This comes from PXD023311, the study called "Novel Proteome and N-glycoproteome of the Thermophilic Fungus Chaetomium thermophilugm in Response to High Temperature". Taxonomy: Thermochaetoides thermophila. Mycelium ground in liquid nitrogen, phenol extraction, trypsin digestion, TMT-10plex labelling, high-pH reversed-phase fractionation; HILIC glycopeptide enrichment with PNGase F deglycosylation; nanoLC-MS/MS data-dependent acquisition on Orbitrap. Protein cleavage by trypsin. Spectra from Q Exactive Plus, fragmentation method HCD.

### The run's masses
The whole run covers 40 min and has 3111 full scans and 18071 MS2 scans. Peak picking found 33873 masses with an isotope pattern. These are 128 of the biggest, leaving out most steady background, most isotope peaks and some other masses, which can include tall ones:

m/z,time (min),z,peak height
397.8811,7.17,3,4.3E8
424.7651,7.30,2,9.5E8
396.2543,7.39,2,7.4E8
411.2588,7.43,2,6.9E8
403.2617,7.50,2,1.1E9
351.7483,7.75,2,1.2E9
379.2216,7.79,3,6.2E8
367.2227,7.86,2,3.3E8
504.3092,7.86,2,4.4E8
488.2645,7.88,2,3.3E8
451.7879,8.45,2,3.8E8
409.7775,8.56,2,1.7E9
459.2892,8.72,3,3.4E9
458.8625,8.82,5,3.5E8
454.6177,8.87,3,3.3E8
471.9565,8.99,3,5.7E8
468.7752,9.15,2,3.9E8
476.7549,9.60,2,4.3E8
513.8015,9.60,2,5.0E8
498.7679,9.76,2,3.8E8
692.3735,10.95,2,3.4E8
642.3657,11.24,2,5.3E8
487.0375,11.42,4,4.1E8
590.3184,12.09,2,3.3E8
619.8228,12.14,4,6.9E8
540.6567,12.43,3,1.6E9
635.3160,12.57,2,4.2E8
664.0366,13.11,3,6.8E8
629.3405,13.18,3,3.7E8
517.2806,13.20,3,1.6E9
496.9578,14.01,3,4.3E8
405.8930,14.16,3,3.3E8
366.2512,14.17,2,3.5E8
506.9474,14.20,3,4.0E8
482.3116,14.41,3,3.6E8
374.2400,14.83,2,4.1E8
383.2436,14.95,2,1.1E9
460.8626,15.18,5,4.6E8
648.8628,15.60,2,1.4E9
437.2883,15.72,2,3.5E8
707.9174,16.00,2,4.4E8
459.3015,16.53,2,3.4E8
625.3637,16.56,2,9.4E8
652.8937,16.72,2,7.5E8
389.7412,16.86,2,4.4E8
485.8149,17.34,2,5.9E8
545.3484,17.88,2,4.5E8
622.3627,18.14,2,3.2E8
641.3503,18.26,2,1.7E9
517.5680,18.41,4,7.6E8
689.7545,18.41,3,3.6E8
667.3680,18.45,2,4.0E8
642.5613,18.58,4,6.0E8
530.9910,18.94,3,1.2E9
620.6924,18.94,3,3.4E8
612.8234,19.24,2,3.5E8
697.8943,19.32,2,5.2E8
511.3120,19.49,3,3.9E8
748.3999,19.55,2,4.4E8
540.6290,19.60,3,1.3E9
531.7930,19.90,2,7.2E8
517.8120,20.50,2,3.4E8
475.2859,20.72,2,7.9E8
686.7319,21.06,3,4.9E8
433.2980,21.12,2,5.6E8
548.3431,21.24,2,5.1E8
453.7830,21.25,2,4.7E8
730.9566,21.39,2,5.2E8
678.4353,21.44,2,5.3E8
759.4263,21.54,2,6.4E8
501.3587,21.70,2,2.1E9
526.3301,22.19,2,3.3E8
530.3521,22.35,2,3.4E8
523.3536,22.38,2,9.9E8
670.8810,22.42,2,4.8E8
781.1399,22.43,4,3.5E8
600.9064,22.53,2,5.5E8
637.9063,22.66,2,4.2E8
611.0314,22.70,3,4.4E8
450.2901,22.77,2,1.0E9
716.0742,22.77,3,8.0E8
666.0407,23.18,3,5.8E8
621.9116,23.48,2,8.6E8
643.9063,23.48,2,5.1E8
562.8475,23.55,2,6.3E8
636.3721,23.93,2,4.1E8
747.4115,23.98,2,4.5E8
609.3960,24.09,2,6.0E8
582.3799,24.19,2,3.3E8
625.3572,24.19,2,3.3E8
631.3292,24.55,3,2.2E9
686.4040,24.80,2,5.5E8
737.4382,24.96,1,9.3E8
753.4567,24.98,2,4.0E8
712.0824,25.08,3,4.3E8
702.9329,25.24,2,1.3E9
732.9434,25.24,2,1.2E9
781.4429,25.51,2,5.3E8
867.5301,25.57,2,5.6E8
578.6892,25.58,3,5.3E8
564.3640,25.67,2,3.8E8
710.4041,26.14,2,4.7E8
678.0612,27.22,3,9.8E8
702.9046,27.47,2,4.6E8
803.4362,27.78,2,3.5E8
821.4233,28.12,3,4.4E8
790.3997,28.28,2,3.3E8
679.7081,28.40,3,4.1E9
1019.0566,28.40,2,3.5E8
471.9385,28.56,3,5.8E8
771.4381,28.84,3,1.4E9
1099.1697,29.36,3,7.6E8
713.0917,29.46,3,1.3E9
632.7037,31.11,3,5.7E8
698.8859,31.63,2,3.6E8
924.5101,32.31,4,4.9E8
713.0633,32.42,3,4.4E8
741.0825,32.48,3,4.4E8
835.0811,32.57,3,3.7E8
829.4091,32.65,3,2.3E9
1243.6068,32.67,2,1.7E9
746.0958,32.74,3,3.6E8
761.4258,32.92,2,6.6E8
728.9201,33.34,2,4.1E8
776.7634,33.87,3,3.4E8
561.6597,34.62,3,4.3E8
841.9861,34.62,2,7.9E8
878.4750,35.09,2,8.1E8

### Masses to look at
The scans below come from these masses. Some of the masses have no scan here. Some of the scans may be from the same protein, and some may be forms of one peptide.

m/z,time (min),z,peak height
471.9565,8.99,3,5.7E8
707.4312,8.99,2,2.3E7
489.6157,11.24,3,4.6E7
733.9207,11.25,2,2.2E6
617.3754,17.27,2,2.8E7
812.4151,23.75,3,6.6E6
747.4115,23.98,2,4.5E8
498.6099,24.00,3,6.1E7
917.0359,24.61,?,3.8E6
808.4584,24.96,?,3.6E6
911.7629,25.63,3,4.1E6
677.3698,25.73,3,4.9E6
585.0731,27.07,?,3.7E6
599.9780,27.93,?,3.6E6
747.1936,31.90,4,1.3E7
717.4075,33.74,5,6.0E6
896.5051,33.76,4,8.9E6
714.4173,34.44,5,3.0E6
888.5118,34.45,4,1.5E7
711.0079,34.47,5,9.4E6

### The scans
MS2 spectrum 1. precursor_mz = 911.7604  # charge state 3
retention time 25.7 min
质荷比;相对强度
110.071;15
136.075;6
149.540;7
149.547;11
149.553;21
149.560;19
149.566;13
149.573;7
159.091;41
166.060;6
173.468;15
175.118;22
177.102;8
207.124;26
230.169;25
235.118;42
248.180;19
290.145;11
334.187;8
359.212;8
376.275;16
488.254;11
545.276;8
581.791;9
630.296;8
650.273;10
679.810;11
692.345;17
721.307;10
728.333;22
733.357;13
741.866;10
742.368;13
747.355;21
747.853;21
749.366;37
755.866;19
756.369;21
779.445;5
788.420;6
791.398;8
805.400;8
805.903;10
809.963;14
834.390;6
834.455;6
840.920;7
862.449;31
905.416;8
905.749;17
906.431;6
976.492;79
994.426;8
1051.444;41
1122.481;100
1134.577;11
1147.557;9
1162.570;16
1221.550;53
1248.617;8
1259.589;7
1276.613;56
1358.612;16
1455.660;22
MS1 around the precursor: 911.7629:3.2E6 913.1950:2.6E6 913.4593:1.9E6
Proposed sequence: (tmt)-EEGFGLNWNPHVAGC(cam)LASGSEDR selected as M+2
Estimated confidence: confident, 99%
Peak identities: 110.071 = imm(H), 159.091 = imm(W), 175.118 = y1, 207.124 = int. PH-28, 230.169 = cleaved tag, 235.118 = int. PH, 290.145 = y2, 334.187 = int. PHV, 359.212 = b1, 488.254 = b2, 545.276 = b3, 650.273 = y6, 679.810 = y13^2, 692.345 = b4, 721.307 = y7, 728.333 = y14^2, 747.355 = b11-17^2, 747.853 = b11-17^2 isotope, 749.366 = b5, 755.866 = b11^2, 756.369 = b11^2 isotope, 805.400 = b12^2, 805.903 = b12^2 isotope, 834.390 = y8, 834.455 = a6, 840.920 = b13^2, 862.449 = b6, 905.416 = parent-17^3, 905.749 = parent-17^3 isotope, 976.492 = b7, 994.426 = y9, 1051.444 = y10, 1122.481 = y11, 1134.577 = a8, 1162.570 = b8, 1221.550 = y12, 1248.617 = a9, 1259.589 = b9-17, 1276.613 = b9, 1358.612 = y13, 1455.660 = y14

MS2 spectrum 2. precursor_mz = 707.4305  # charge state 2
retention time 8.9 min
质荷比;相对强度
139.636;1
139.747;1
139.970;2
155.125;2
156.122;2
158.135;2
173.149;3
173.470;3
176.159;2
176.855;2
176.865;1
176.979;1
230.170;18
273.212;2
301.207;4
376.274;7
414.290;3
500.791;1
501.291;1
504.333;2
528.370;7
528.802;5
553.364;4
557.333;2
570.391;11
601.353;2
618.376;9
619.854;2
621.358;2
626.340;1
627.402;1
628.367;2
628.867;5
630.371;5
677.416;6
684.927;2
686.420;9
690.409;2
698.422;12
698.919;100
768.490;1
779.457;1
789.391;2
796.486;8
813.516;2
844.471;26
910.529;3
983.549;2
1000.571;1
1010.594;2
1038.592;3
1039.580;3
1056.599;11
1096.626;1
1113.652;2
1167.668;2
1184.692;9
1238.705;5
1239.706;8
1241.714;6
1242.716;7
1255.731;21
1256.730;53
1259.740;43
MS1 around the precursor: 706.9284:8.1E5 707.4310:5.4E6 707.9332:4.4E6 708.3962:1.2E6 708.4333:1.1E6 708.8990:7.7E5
Proposed sequence: (tmt)-ALRPENQK(tmt)
Estimated confidence: confident, 99%
Peak identities: 230.170 = cleaved tag, 273.212 = a1, 301.207 = b1, 376.274 = y1, 414.290 = b2, 500.791 = y6^2, 501.291 = y6^2 isotope, 504.333 = y2, 553.364 = b3-17, 557.333 = y7^2, 570.391 = b3, 601.353 = y3-17, 618.376 = y3, 698.422 = parent-18^2, 698.919 = parent-17^2, 768.490 = a5, 779.457 = b5-17, 796.486 = b5, 844.471 = y5, 910.529 = b6, 983.549 = y6-17, 1000.571 = y6, 1010.594 = a7, 1038.592 = b7, 1096.626 = y7-17, 1113.652 = y7

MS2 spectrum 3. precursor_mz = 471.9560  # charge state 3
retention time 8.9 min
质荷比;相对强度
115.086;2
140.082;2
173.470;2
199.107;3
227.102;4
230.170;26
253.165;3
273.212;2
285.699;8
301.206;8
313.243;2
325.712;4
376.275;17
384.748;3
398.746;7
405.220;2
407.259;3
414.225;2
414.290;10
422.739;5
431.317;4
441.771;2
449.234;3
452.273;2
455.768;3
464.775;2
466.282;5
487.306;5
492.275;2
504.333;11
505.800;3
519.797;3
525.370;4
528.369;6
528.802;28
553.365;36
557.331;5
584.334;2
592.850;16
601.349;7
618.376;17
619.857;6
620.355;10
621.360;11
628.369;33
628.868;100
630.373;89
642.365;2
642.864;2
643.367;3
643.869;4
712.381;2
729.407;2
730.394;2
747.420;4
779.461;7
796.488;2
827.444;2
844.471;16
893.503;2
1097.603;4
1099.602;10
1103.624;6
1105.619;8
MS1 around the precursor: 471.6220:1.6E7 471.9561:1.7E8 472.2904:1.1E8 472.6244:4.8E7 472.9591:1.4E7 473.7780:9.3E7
The same neutral mass as scan 2, at another charge and at about the same time. Shared peaks include scan 2's b1, b2, b5, y1, y2, y3, y5 and y7^2.
Proposed sequence: (tmt)-ALRPENQK(tmt)
Estimated confidence: confident, 99%
Peak identities: 230.170 = cleaved tag, 273.212 = a1, 285.699 = b3^2, 301.206 = b1, 325.712 = b4-17^2, 376.275 = y1, 398.746 = b5^2, 414.225 = y5-17^2, 414.290 = b2, 422.739 = y5^2, 455.768 = b6^2, 466.282 = parent-17^3, 487.306 = y2-17, 492.275 = y6-17^2, 504.333 = y2, 519.797 = b7^2, 553.365 = b3-17, 557.331 = y7^2, 601.349 = y3-17, 618.376 = y3, 729.407 = y4-18, 730.394 = y4-17, 747.420 = y4, 779.461 = b5-17, 796.488 = b5, 827.444 = y5-17, 844.471 = y5, 893.503 = b6-17

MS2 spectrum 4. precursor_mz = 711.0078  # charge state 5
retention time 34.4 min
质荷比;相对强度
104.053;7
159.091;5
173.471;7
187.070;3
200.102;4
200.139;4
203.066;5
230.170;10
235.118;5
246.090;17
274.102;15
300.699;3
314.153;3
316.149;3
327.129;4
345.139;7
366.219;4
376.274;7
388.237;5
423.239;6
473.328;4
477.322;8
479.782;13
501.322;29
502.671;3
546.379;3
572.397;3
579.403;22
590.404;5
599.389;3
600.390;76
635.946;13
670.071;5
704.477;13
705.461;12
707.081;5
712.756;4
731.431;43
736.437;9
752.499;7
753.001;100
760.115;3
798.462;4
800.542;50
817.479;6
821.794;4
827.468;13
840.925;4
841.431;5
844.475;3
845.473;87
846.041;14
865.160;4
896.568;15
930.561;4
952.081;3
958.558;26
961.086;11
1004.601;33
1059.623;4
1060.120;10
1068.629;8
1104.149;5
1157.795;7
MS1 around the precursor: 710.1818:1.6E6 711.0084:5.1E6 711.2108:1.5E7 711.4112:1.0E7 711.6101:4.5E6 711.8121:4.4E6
Proposed sequence: (tmt)-GTIVMNLLSDAAQSETWPHIK(tmt)PLITK(tmt)
Estimated confidence: confident, 99%
Peak identities: 104.053 = imm(M), 159.091 = imm(W), 187.070 = int. DA, 200.102 = int. AQ, 203.066 = int. SD, 230.170 = cleaved tag, 235.118 = int. PH, 246.090 = int. MN, 274.102 = int. SDA, 316.149 = int. LSD, 327.129 = int. QSE-18, 345.139 = int. QSE, 376.274 = y1, 388.237 = b2, 473.328 = a3, 477.322 = y2, 501.322 = b3, 572.397 = y3-18, 579.403 = y6^2, 590.404 = y3, 600.390 = b4, 635.946 = y7^2, 670.071 = y13^3, 704.477 = y8^2, 705.461 = int. PHIK(tmt), 712.756 = y14^3, 731.431 = b5, 736.437 = y15^3, 753.001 = y9^2, 760.115 = y16^3, 798.462 = y17^3, 800.542 = y5, 817.479 = a6, 827.468 = y18^3, 845.473 = b6, 846.041 = y10^2, 865.160 = y19^3, 896.568 = y11^2, 930.561 = a7, 952.081 = y12-18^2, 958.558 = b7, 961.086 = y12^2, 1004.601 = y13^2, 1059.623 = y14-18^2, 1060.120 = y14-17^2, 1068.629 = y14^2, 1104.149 = y15^2, 1157.795 = y6

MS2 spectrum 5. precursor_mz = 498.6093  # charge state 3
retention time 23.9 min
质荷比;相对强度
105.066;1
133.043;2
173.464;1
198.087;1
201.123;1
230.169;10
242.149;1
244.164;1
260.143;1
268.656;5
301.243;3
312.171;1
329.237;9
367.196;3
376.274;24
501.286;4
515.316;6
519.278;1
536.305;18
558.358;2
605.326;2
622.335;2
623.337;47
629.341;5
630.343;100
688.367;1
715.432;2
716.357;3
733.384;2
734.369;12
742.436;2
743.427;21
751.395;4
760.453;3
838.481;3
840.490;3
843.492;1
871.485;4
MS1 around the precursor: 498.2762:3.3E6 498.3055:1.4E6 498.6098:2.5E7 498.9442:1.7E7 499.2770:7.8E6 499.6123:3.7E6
Proposed sequence: (tmt)-VWDLQSC(cam)K(tmt)
Estimated confidence: confident, 99%
Peak identities: 133.043 = imm(C(cam)), 230.169 = cleaved tag, 242.149 = int. LQ, 260.143 = y2-17^2, 268.656 = y2^2, 301.243 = a1, 312.171 = y3^2, 329.237 = b1, 367.196 = y4-18^2, 376.274 = y1, 515.316 = b2, 519.278 = y2-17, 536.305 = y2, 605.326 = y3-18, 623.337 = y3, 630.343 = b3, 715.432 = a4, 733.384 = y4-18, 734.369 = y4-17, 743.427 = b4, 751.395 = y4, 843.492 = a5, 871.485 = b5

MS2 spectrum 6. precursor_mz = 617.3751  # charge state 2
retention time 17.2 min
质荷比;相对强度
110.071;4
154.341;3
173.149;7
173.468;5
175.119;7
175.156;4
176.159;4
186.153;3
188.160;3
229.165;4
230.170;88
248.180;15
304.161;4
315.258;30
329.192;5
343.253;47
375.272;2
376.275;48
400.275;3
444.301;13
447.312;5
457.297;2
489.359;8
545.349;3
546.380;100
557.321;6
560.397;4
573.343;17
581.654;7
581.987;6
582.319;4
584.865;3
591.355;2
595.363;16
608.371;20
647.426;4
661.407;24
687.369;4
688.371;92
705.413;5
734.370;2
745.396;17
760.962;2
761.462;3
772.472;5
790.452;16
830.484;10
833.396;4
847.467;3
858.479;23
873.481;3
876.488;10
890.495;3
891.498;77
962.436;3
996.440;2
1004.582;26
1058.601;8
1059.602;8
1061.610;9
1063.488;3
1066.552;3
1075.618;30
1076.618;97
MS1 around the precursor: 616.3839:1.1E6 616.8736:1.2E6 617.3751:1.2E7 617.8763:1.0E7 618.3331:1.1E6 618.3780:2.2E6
Proposed sequence: (tmt)-ITEDGIK(tmt)
Estimated confidence: confident, 99%
Peak identities: 230.170 = cleaved tag, 315.258 = a1, 343.253 = b1, 376.275 = y1, 444.301 = b2, 489.359 = y2, 545.349 = a3, 546.380 = y3, 573.343 = b3, 608.371 = parent-18^2, 661.407 = y4, 688.371 = b4, 745.396 = b5, 790.452 = y5, 830.484 = a6, 858.479 = b6, 873.481 = y6-18, 891.498 = y6

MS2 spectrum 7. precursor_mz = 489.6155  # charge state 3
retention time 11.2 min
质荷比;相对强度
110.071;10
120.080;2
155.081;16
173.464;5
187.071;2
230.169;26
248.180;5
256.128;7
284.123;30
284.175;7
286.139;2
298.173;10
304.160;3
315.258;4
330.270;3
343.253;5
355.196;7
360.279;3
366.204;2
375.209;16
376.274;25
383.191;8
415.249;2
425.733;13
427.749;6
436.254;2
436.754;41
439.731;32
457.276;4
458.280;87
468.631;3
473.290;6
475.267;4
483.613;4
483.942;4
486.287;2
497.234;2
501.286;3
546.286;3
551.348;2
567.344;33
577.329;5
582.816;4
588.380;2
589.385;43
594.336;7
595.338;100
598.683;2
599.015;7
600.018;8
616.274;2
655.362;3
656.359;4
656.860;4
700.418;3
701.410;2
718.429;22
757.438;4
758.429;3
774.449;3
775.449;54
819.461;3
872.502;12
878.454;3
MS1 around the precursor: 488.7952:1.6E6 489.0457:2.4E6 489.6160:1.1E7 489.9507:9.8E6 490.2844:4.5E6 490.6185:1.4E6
Proposed sequence: (tmt)-IDHPGEVNK(tmt)
Estimated confidence: confident, 99%
Peak identities: 110.071 = imm(H), 155.081 = int. PG, 187.071 = int. GE, 230.169 = cleaved tag, 284.123 = int. PGE, 286.139 = int. GEV, 298.173 = b3^2, 315.258 = a1, 343.253 = b1, 366.204 = b5-18^2, 375.209 = b5^2, 376.274 = y1, 383.191 = int. PGEV, 427.749 = y6-18^2, 436.754 = y6^2, 439.731 = b6^2, 458.280 = b2, 473.290 = y2-17, 483.613 = parent-18^3, 483.942 = parent-17^3, 497.234 = int. PGEVN, 546.286 = b8^2, 567.344 = a3, 577.329 = b3-18, 589.385 = y3, 595.338 = b3, 700.418 = y4-18, 718.429 = y4, 757.438 = y5-18, 758.429 = y5-17, 775.449 = y5, 872.502 = y6, 878.454 = b6

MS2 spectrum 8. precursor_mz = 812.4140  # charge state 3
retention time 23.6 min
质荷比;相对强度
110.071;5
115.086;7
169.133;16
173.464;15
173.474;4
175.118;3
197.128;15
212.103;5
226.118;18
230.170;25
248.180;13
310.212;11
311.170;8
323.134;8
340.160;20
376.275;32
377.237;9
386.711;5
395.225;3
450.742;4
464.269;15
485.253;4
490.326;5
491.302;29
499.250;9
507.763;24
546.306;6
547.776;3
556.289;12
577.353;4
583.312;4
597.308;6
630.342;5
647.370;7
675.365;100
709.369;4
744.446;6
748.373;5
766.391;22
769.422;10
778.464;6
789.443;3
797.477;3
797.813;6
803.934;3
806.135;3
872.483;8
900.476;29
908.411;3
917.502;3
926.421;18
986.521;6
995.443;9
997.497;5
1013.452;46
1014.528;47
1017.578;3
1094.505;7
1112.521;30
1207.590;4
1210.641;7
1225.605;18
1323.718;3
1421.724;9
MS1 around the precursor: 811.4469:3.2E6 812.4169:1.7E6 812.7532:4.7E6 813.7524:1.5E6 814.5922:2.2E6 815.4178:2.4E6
Proposed sequence: (tmt)-FSPNPQNPVIVSC(cam)GW(diox)DK(tmt)
Estimated confidence: fairly confident, 90%
Peak identities: 169.133 = int. PV-28, 197.128 = int. PV, 212.103 = int. PN, 226.118 = int. PQ, 230.170 = cleaved tag, 310.212 = int. PVI, 311.170 = int. NPV, 340.160 = int. NPQ, 376.275 = y1, 377.237 = b1, 464.269 = b2, 491.302 = y2, 647.370 = a4, 675.365 = b4, 709.369 = y3, 748.373 = y4-18, 766.391 = y4, 872.483 = a6, 900.476 = b6, 908.411 = y5-18, 926.421 = y5, 995.443 = y6-18, 997.497 = b7-17, 1013.452 = y6, 1094.505 = y7-18, 1112.521 = y7, 1207.590 = y8-18, 1210.641 = b9, 1225.605 = y8, 1323.718 = b10, 1421.724 = y10

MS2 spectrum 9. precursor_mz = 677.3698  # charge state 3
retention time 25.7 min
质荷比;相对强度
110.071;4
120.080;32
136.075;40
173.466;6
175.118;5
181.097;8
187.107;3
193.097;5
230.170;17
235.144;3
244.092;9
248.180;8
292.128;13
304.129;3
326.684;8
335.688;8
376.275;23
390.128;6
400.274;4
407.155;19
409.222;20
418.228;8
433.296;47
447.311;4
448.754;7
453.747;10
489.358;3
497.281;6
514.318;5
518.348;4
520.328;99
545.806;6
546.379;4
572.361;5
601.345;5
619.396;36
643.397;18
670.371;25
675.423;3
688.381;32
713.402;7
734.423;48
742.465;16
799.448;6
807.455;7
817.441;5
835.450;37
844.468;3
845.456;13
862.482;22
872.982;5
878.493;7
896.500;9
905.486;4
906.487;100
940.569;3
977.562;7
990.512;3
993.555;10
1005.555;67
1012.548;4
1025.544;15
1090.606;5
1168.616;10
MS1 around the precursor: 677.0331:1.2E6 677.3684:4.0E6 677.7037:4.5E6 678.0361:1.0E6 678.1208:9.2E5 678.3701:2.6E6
Proposed sequence: (tmt)-GINSSFAVYQDVSGK(tmt)
Estimated confidence: confident, 99%
Peak identities: 120.080 = imm(F), 136.075 = imm(Y), 187.107 = int. VS, 230.170 = cleaved tag, 244.092 = int. QD, 292.128 = int. YQ, 376.275 = y1, 400.274 = b2, 407.155 = int. YQD, 433.296 = y2, 514.318 = b3, 520.328 = y3, 601.345 = b4, 619.396 = y4, 670.371 = b5-18, 688.381 = b5, 734.423 = y5, 807.455 = a6, 817.441 = b6-18, 835.450 = b6, 844.468 = y6-18, 845.456 = y6-17, 862.482 = y6, 878.493 = a7, 906.487 = b7, 977.562 = a8, 1005.555 = b8, 1025.544 = y7, 1168.616 = b9

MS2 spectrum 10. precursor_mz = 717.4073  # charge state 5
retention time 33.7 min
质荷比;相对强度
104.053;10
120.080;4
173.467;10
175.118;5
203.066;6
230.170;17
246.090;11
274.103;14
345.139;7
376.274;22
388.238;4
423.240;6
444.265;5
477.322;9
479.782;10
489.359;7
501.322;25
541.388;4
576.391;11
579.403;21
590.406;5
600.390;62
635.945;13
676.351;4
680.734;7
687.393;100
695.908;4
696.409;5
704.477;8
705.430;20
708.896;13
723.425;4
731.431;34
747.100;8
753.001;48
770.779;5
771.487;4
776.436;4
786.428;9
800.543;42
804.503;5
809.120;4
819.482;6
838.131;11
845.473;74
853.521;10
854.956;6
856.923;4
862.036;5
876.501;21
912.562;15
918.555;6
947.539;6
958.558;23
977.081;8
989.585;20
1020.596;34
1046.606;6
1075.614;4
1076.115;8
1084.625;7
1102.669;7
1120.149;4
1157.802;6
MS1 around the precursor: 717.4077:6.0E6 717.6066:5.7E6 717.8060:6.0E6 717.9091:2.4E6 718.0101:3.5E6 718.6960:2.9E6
Against scan 4, this peptide measures about 32.00 Da heavier. Shared peaks include that scan's y2, y3, y5, y6, y6^2, y7^2, y8^2 and y9^2. Shifted by that mass, divided by the ion's charge: that scan's y10^2 to 862.036, y11^2 to 912.562, y12^2 to 977.081, y13^2 to 1020.596, y13^3 to 680.734.
Proposed sequence: (tmt)-GTIVMNLLSDAAQSETW(diox)PHIK(tmt)PLITK(tmt)
Estimated confidence: fairly confident, 90%
Peak identities: 104.053 = imm(M), 203.066 = int. SD, 230.170 = cleaved tag, 246.090 = int. MN, 274.103 = int. SDA, 345.139 = int. QSE, 376.274 = y1, 388.238 = b2, 477.322 = y2, 501.322 = b3, 579.403 = y6^2, 590.406 = y3, 600.390 = b4, 635.945 = y7^2, 680.734 = y13^3, 704.477 = y8^2, 723.425 = y14^3, 731.431 = b5, 747.100 = y15^3, 753.001 = y9^2, 770.779 = y16^3, 800.543 = y5, 809.120 = y17^3, 838.131 = y18^3, 845.473 = b6, 853.521 = y10-17^2, 862.036 = y10^2, 912.562 = y11^2, 958.558 = b7, 977.081 = y12^2, 1020.596 = y13^2, 1075.614 = y14-18^2, 1076.115 = y14-17^2, 1084.625 = y14^2, 1120.149 = y15^2, 1157.802 = y6

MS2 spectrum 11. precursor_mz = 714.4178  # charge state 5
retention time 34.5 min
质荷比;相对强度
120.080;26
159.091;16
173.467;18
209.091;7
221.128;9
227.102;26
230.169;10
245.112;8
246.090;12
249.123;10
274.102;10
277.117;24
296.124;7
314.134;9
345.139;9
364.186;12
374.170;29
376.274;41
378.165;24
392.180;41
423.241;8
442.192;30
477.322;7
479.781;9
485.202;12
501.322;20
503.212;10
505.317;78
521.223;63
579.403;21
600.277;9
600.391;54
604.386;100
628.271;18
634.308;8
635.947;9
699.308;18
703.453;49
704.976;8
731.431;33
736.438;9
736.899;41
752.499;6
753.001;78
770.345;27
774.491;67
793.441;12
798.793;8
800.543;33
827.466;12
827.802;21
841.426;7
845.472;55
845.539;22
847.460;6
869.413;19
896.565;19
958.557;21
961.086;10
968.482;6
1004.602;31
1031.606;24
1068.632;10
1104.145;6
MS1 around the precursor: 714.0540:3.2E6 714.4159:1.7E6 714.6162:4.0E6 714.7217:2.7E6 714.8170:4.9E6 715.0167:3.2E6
Proposed sequence: (tmt)-GTIVMNLLSDAAQSETW(ox)PHIK(tmt)PLITK(tmt) selected as M+1
Estimated confidence: fairly confident, 90%
Peak identities: 159.091 = imm(W), 230.169 = cleaved tag, 274.102 = int. SDA, 345.139 = int. QSE, 376.274 = y1, 477.322 = y2, 501.322 = b3, 579.403 = y6^2, 600.391 = b4, 635.947 = y7^2, 731.431 = b5, 753.001 = y9^2, 800.543 = y5, 827.466 = b6-18, 845.472 = b6, 958.557 = b7

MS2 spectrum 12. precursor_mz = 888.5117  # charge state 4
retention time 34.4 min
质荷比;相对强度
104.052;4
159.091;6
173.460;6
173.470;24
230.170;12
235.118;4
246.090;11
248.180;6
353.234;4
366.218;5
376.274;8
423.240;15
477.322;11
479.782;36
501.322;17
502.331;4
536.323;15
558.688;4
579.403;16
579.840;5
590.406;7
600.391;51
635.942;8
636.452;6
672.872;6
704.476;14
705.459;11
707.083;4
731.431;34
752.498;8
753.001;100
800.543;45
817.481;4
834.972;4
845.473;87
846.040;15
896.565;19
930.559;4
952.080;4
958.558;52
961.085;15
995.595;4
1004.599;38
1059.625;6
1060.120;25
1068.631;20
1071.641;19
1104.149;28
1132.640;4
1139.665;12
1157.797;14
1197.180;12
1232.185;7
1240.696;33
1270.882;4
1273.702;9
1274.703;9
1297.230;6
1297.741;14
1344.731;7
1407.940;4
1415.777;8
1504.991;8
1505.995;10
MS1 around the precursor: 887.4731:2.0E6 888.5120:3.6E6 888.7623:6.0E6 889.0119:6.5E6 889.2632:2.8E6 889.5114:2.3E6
Same neutral mass as scan 4, at another charge and at about the same time. The peaks in common include that scan's y8^2, y9^2, y10^2, y11^2, y12^2, y13^2, y14^2 and y15^2.
Proposed sequence: (tmt)-GTIVMNLLSDAAQSETWPHIK(tmt)PLITK(tmt)
Estimated confidence: confident, 99%
Peak identities: 104.052 = imm(M), 159.091 = imm(W), 230.170 = cleaved tag, 235.118 = int. PH, 246.090 = int. MN, 376.274 = y1, 477.322 = y2, 501.322 = b3, 502.331 = y9^3, 579.403 = y6^2, 590.406 = y3, 600.391 = b4, 635.942 = y7^2, 704.476 = y8^2, 705.459 = int. PHIK(tmt), 731.431 = b5, 753.001 = y9^2, 800.543 = y5, 817.481 = a6, 845.473 = b6, 846.040 = y10^2, 896.565 = y11^2, 930.559 = a7, 952.080 = y12-18^2, 958.558 = b7, 961.085 = y12^2, 995.595 = y13-18^2, 1004.599 = y13^2, 1059.625 = y14-18^2, 1060.120 = y14-17^2, 1068.631 = y14^2, 1071.641 = b8, 1104.149 = y15^2, 1139.665 = y16^2, 1157.797 = y6, 1197.180 = y17^2, 1232.185 = y18-17^2, 1240.696 = y18^2, 1270.882 = y7, 1273.702 = b10, 1274.703 = b10 isotope, 1297.230 = y19^2, 1297.741 = y19^2 isotope, 1344.731 = b11, 1407.940 = y8, 1415.777 = b12, 1504.991 = y9, 1505.995 = y9 isotope

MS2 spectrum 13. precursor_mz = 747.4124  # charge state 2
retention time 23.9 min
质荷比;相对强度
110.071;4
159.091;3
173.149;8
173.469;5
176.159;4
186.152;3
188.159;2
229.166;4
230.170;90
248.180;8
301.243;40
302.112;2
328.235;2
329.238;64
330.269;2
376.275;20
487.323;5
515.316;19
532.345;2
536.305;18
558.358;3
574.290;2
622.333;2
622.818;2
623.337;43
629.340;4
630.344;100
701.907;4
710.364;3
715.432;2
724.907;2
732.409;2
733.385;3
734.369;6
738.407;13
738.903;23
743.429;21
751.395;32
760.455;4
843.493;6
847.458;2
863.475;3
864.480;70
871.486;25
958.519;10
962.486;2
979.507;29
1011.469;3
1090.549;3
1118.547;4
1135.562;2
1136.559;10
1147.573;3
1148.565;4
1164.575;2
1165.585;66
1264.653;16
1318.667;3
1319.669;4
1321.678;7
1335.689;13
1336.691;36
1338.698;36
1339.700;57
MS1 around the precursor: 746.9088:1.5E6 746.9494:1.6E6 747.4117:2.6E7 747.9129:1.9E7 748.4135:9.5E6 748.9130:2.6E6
Same neutral mass as scan 5, at another charge and at about the same time. Shared peaks include that scan's b2, b3, b4, b5, y1, y2, y3 and y4.
Proposed sequence: (tmt)-VWDLQSC(cam)K(tmt)
Estimated confidence: confident, 99%
Peak identities: 159.091 = imm(W), 230.170 = cleaved tag, 301.243 = a1, 302.112 = int. WD, 329.238 = b1, 376.275 = y1, 487.323 = a2, 515.316 = b2, 536.305 = y2, 574.290 = y7-18^2, 623.337 = y3, 630.344 = b3, 715.432 = a4, 733.385 = y4-18, 734.369 = y4-17, 738.407 = parent-18^2, 738.903 = parent-17^2, 743.429 = b4, 751.395 = y4, 843.493 = a5, 847.458 = y5-17, 864.480 = y5, 871.486 = b5, 958.519 = b6, 962.486 = y6-17, 979.507 = y6, 1090.549 = a7, 1118.547 = b7, 1147.573 = y7-18, 1148.565 = y7-17, 1165.585 = y7

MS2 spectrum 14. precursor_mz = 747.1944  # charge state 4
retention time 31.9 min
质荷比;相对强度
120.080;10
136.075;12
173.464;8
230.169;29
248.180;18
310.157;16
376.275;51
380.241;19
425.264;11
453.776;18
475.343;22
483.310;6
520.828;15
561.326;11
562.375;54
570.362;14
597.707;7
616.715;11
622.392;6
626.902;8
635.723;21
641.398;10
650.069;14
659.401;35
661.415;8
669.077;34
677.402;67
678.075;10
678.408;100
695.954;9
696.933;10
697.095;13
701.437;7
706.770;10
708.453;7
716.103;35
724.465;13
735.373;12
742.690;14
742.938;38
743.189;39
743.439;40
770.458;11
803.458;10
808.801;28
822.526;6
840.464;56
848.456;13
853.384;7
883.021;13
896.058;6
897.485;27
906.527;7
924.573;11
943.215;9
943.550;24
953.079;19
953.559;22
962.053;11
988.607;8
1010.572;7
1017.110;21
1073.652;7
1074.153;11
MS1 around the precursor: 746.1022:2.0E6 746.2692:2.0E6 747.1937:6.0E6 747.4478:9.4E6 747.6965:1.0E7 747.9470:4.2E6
Proposed sequence: (tmt)-FK(tmt)D(cam)ALK(tmt)PVFNQLYDSVK(tmt)
Estimated confidence: leaning, 70%
Other contenders: other (doubtful, 30%)
Peak identities: 120.080 = imm(F), 136.075 = imm(Y), 230.169 = cleaved tag, 376.275 = y1, 453.776 = b3^2, 475.343 = y2, 483.310 = b6^3, 562.375 = y3, 597.707 = b9^3, 635.723 = b10^3, 677.402 = y4, 678.408 = b11^3, 716.103 = b12^3, 724.465 = b6^2, 742.690 = parent-18^4, 742.938 = parent-17^4, 743.189 = parent-17^4 isotope, 743.439 = parent-17^4 2nd isotope, 770.458 = b13^3, 808.801 = b14^3, 822.526 = b8^2, 840.464 = y5, 896.058 = b9^2, 953.079 = b10^2, 1017.110 = b11^2, 1073.652 = b12^2, 1074.153 = b12^2 isotope

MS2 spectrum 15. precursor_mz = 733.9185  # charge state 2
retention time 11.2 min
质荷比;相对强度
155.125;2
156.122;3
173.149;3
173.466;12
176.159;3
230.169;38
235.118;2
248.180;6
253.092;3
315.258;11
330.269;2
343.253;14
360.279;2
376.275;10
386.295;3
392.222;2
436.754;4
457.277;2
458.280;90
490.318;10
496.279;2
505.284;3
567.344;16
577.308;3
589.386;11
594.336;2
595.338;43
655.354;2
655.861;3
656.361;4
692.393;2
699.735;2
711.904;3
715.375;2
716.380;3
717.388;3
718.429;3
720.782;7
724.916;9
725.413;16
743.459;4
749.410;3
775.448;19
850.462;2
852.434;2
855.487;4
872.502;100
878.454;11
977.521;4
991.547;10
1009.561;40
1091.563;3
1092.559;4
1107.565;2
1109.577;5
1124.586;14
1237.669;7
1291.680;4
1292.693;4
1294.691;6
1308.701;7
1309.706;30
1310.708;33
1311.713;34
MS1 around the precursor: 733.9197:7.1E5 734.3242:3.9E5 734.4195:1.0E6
The same neutral mass as scan 7, in a different charge state and at about the same time. Shared peaks include that scan's b3, b6, y1, y3, y4, y5, y6 and y6^2.
Proposed sequence: (tmt)-IDHPGEVNK(tmt)
Estimated confidence: confident, 99%
Peak identities: 230.169 = cleaved tag, 235.118 = int. HP, 253.092 = int. DH, 315.258 = a1, 343.253 = b1, 376.275 = y1, 436.754 = y6^2, 458.280 = b2, 490.318 = y2, 496.279 = y7-18^2, 505.284 = y7^2, 567.344 = a3, 589.386 = y3, 595.338 = b3, 692.393 = b4, 718.429 = y4, 724.916 = parent-18^2, 725.413 = parent-17^2, 749.410 = b5, 775.448 = y5, 850.462 = a6, 872.502 = y6, 878.454 = b6, 977.521 = b7, 991.547 = y7-18, 1009.561 = y7, 1091.563 = b8, 1092.559 = b8 isotope, 1107.565 = y8-17, 1124.586 = y8

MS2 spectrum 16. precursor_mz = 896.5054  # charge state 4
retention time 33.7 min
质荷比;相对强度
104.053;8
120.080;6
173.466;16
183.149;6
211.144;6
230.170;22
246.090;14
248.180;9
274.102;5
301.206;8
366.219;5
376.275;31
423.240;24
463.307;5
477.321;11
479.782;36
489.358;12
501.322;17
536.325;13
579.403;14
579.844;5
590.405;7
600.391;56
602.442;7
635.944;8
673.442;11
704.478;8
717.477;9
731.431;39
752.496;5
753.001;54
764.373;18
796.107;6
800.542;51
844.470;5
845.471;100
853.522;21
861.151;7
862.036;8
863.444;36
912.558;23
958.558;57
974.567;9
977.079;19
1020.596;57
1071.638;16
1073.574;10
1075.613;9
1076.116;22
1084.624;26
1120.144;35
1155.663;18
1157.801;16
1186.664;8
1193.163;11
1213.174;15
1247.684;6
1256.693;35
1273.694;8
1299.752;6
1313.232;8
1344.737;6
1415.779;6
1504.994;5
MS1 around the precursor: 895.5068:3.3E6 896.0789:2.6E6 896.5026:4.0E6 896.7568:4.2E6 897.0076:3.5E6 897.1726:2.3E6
The same neutral mass as scan 10, in a different charge state and at about the same time. Recurring here: scan 10's y8^2, y9^2, y10^2, y11^2, y12^2, y13^2, y14^2 and y15^2.
Proposed sequence: (tmt)-GTIVMNLLSDAAQSETW(diox)PHIK(tmt)PLITK(tmt)
Estimated confidence: fairly confident, 90%
Peak identities: 104.053 = imm(M), 183.149 = int. PL-28, 211.144 = int. PL, 230.170 = cleaved tag, 246.090 = int. MN, 274.102 = int. SDA, 376.275 = y1, 477.321 = y2, 501.322 = b3, 579.403 = y6^2, 590.405 = y3, 600.391 = b4, 635.944 = y7^2, 704.478 = y8^2, 731.431 = b5, 753.001 = y9^2, 800.542 = y5, 845.471 = b6, 853.522 = y10-17^2, 862.036 = y10^2, 912.558 = y11^2, 958.558 = b7, 977.079 = y12^2, 1020.596 = y13^2, 1071.638 = b8, 1075.613 = y14-18^2, 1076.116 = y14-17^2, 1084.624 = y14^2, 1120.144 = y15^2, 1155.663 = y16^2, 1157.801 = y6, 1213.174 = y17^2, 1247.684 = y18-18^2, 1256.693 = y18^2, 1273.694 = b10, 1313.232 = y19^2, 1344.737 = b11, 1415.779 = b12, 1504.994 = y9

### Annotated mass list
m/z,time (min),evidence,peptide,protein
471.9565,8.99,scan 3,(tmt)-ALRPENQK(tmt),"Ketol-acid reductoisomerase, mitochondrial (G0SDG3)"
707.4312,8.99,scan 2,(tmt)-ALRPENQK(tmt),"Ketol-acid reductoisomerase, mitochondrial (G0SDG3)"
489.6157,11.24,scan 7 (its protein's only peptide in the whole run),(tmt)-IDHPGEVNK(tmt),Histone-binding protein RBBP4-like N-terminal domain-containing protein (G0S7Q9) (rests on one peptide)
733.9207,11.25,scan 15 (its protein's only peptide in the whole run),(tmt)-IDHPGEVNK(tmt),Histone-binding protein RBBP4-like N-terminal domain-containing protein (G0S7Q9) (rests on one peptide)
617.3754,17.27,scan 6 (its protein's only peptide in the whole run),(tmt)-ITEDGIK(tmt),Malate synthase (G0S166) (rests on one peptide)
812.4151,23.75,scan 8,(tmt)-FSPNPQNPVIVSC(cam)GW(diox)DK(tmt),Putative guanine nucleotide-binding protein (G0S9U0)
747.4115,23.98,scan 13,(tmt)-VWDLQSC(cam)K(tmt),Putative guanine nucleotide-binding protein (G0S9U0)
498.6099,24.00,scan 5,(tmt)-VWDLQSC(cam)K(tmt),Putative guanine nucleotide-binding protein (G0S9U0)
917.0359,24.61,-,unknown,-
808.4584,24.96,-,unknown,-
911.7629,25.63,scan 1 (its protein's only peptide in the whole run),(tmt)-EEGFGLNWNPHVAGC(cam)LASGSEDR selected as M+2,Histone-binding protein RBBP4-like N-terminal domain-containing protein (G0S7Q9) (rests on one peptide)
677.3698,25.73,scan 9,(tmt)-GINSSFAVYQDVSGK(tmt),"Ketol-acid reductoisomerase, mitochondrial (G0SDG3)"
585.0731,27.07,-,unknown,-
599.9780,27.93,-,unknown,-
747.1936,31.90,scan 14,(tmt)-FK(tmt)D(cam)ALK(tmt)PVFNQLYDSVK(tmt) (uncertain),"Ketol-acid reductoisomerase, mitochondrial (G0SDG3), if the peptide is right"
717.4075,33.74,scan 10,(tmt)-GTIVMNLLSDAAQSETW(diox)PHIK(tmt)PLITK(tmt),"Ketol-acid reductoisomerase, mitochondrial (G0SDG3)"
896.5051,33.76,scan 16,(tmt)-GTIVMNLLSDAAQSETW(diox)PHIK(tmt)PLITK(tmt),"Ketol-acid reductoisomerase, mitochondrial (G0SDG3)"
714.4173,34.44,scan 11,(tmt)-GTIVMNLLSDAAQSETW(ox)PHIK(tmt)PLITK(tmt) selected as M+1,"Ketol-acid reductoisomerase, mitochondrial (G0SDG3)"
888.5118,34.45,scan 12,(tmt)-GTIVMNLLSDAAQSETWPHIK(tmt)PLITK(tmt),"Ketol-acid reductoisomerase, mitochondrial (G0SDG3)"
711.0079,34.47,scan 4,(tmt)-GTIVMNLLSDAAQSETWPHIK(tmt)PLITK(tmt),"Ketol-acid reductoisomerase, mitochondrial (G0SDG3)"

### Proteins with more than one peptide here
- Scans 1, 7 and 15: 2 peptides of Histone-binding protein RBBP4-like N-terminal domain-containing protein (CTHT_0028490, G0S7Q9, Chaetomium thermophilum). These scans cover residues 138-146 and 193-215 of its 439 residues.
- Scans 2, 3, 4, 9, 10, 11, 12 and 16: 3 peptides of Ketol-acid reductoisomerase, mitochondrial (CTHT_0051680, G0SDG3, Chaetomium thermophilum). These scans cover residues 147-172, 221-235 and 398-405 of its 405 residues. Scan 14 may belong here too.
- Scans 5, 8 and 13: 2 peptides of Putative guanine nucleotide-binding protein (CTHT_0047160, G0S9U0, Chaetomium thermophilum). These scans cover residues 156-172 and 176-183 of its 316 residues.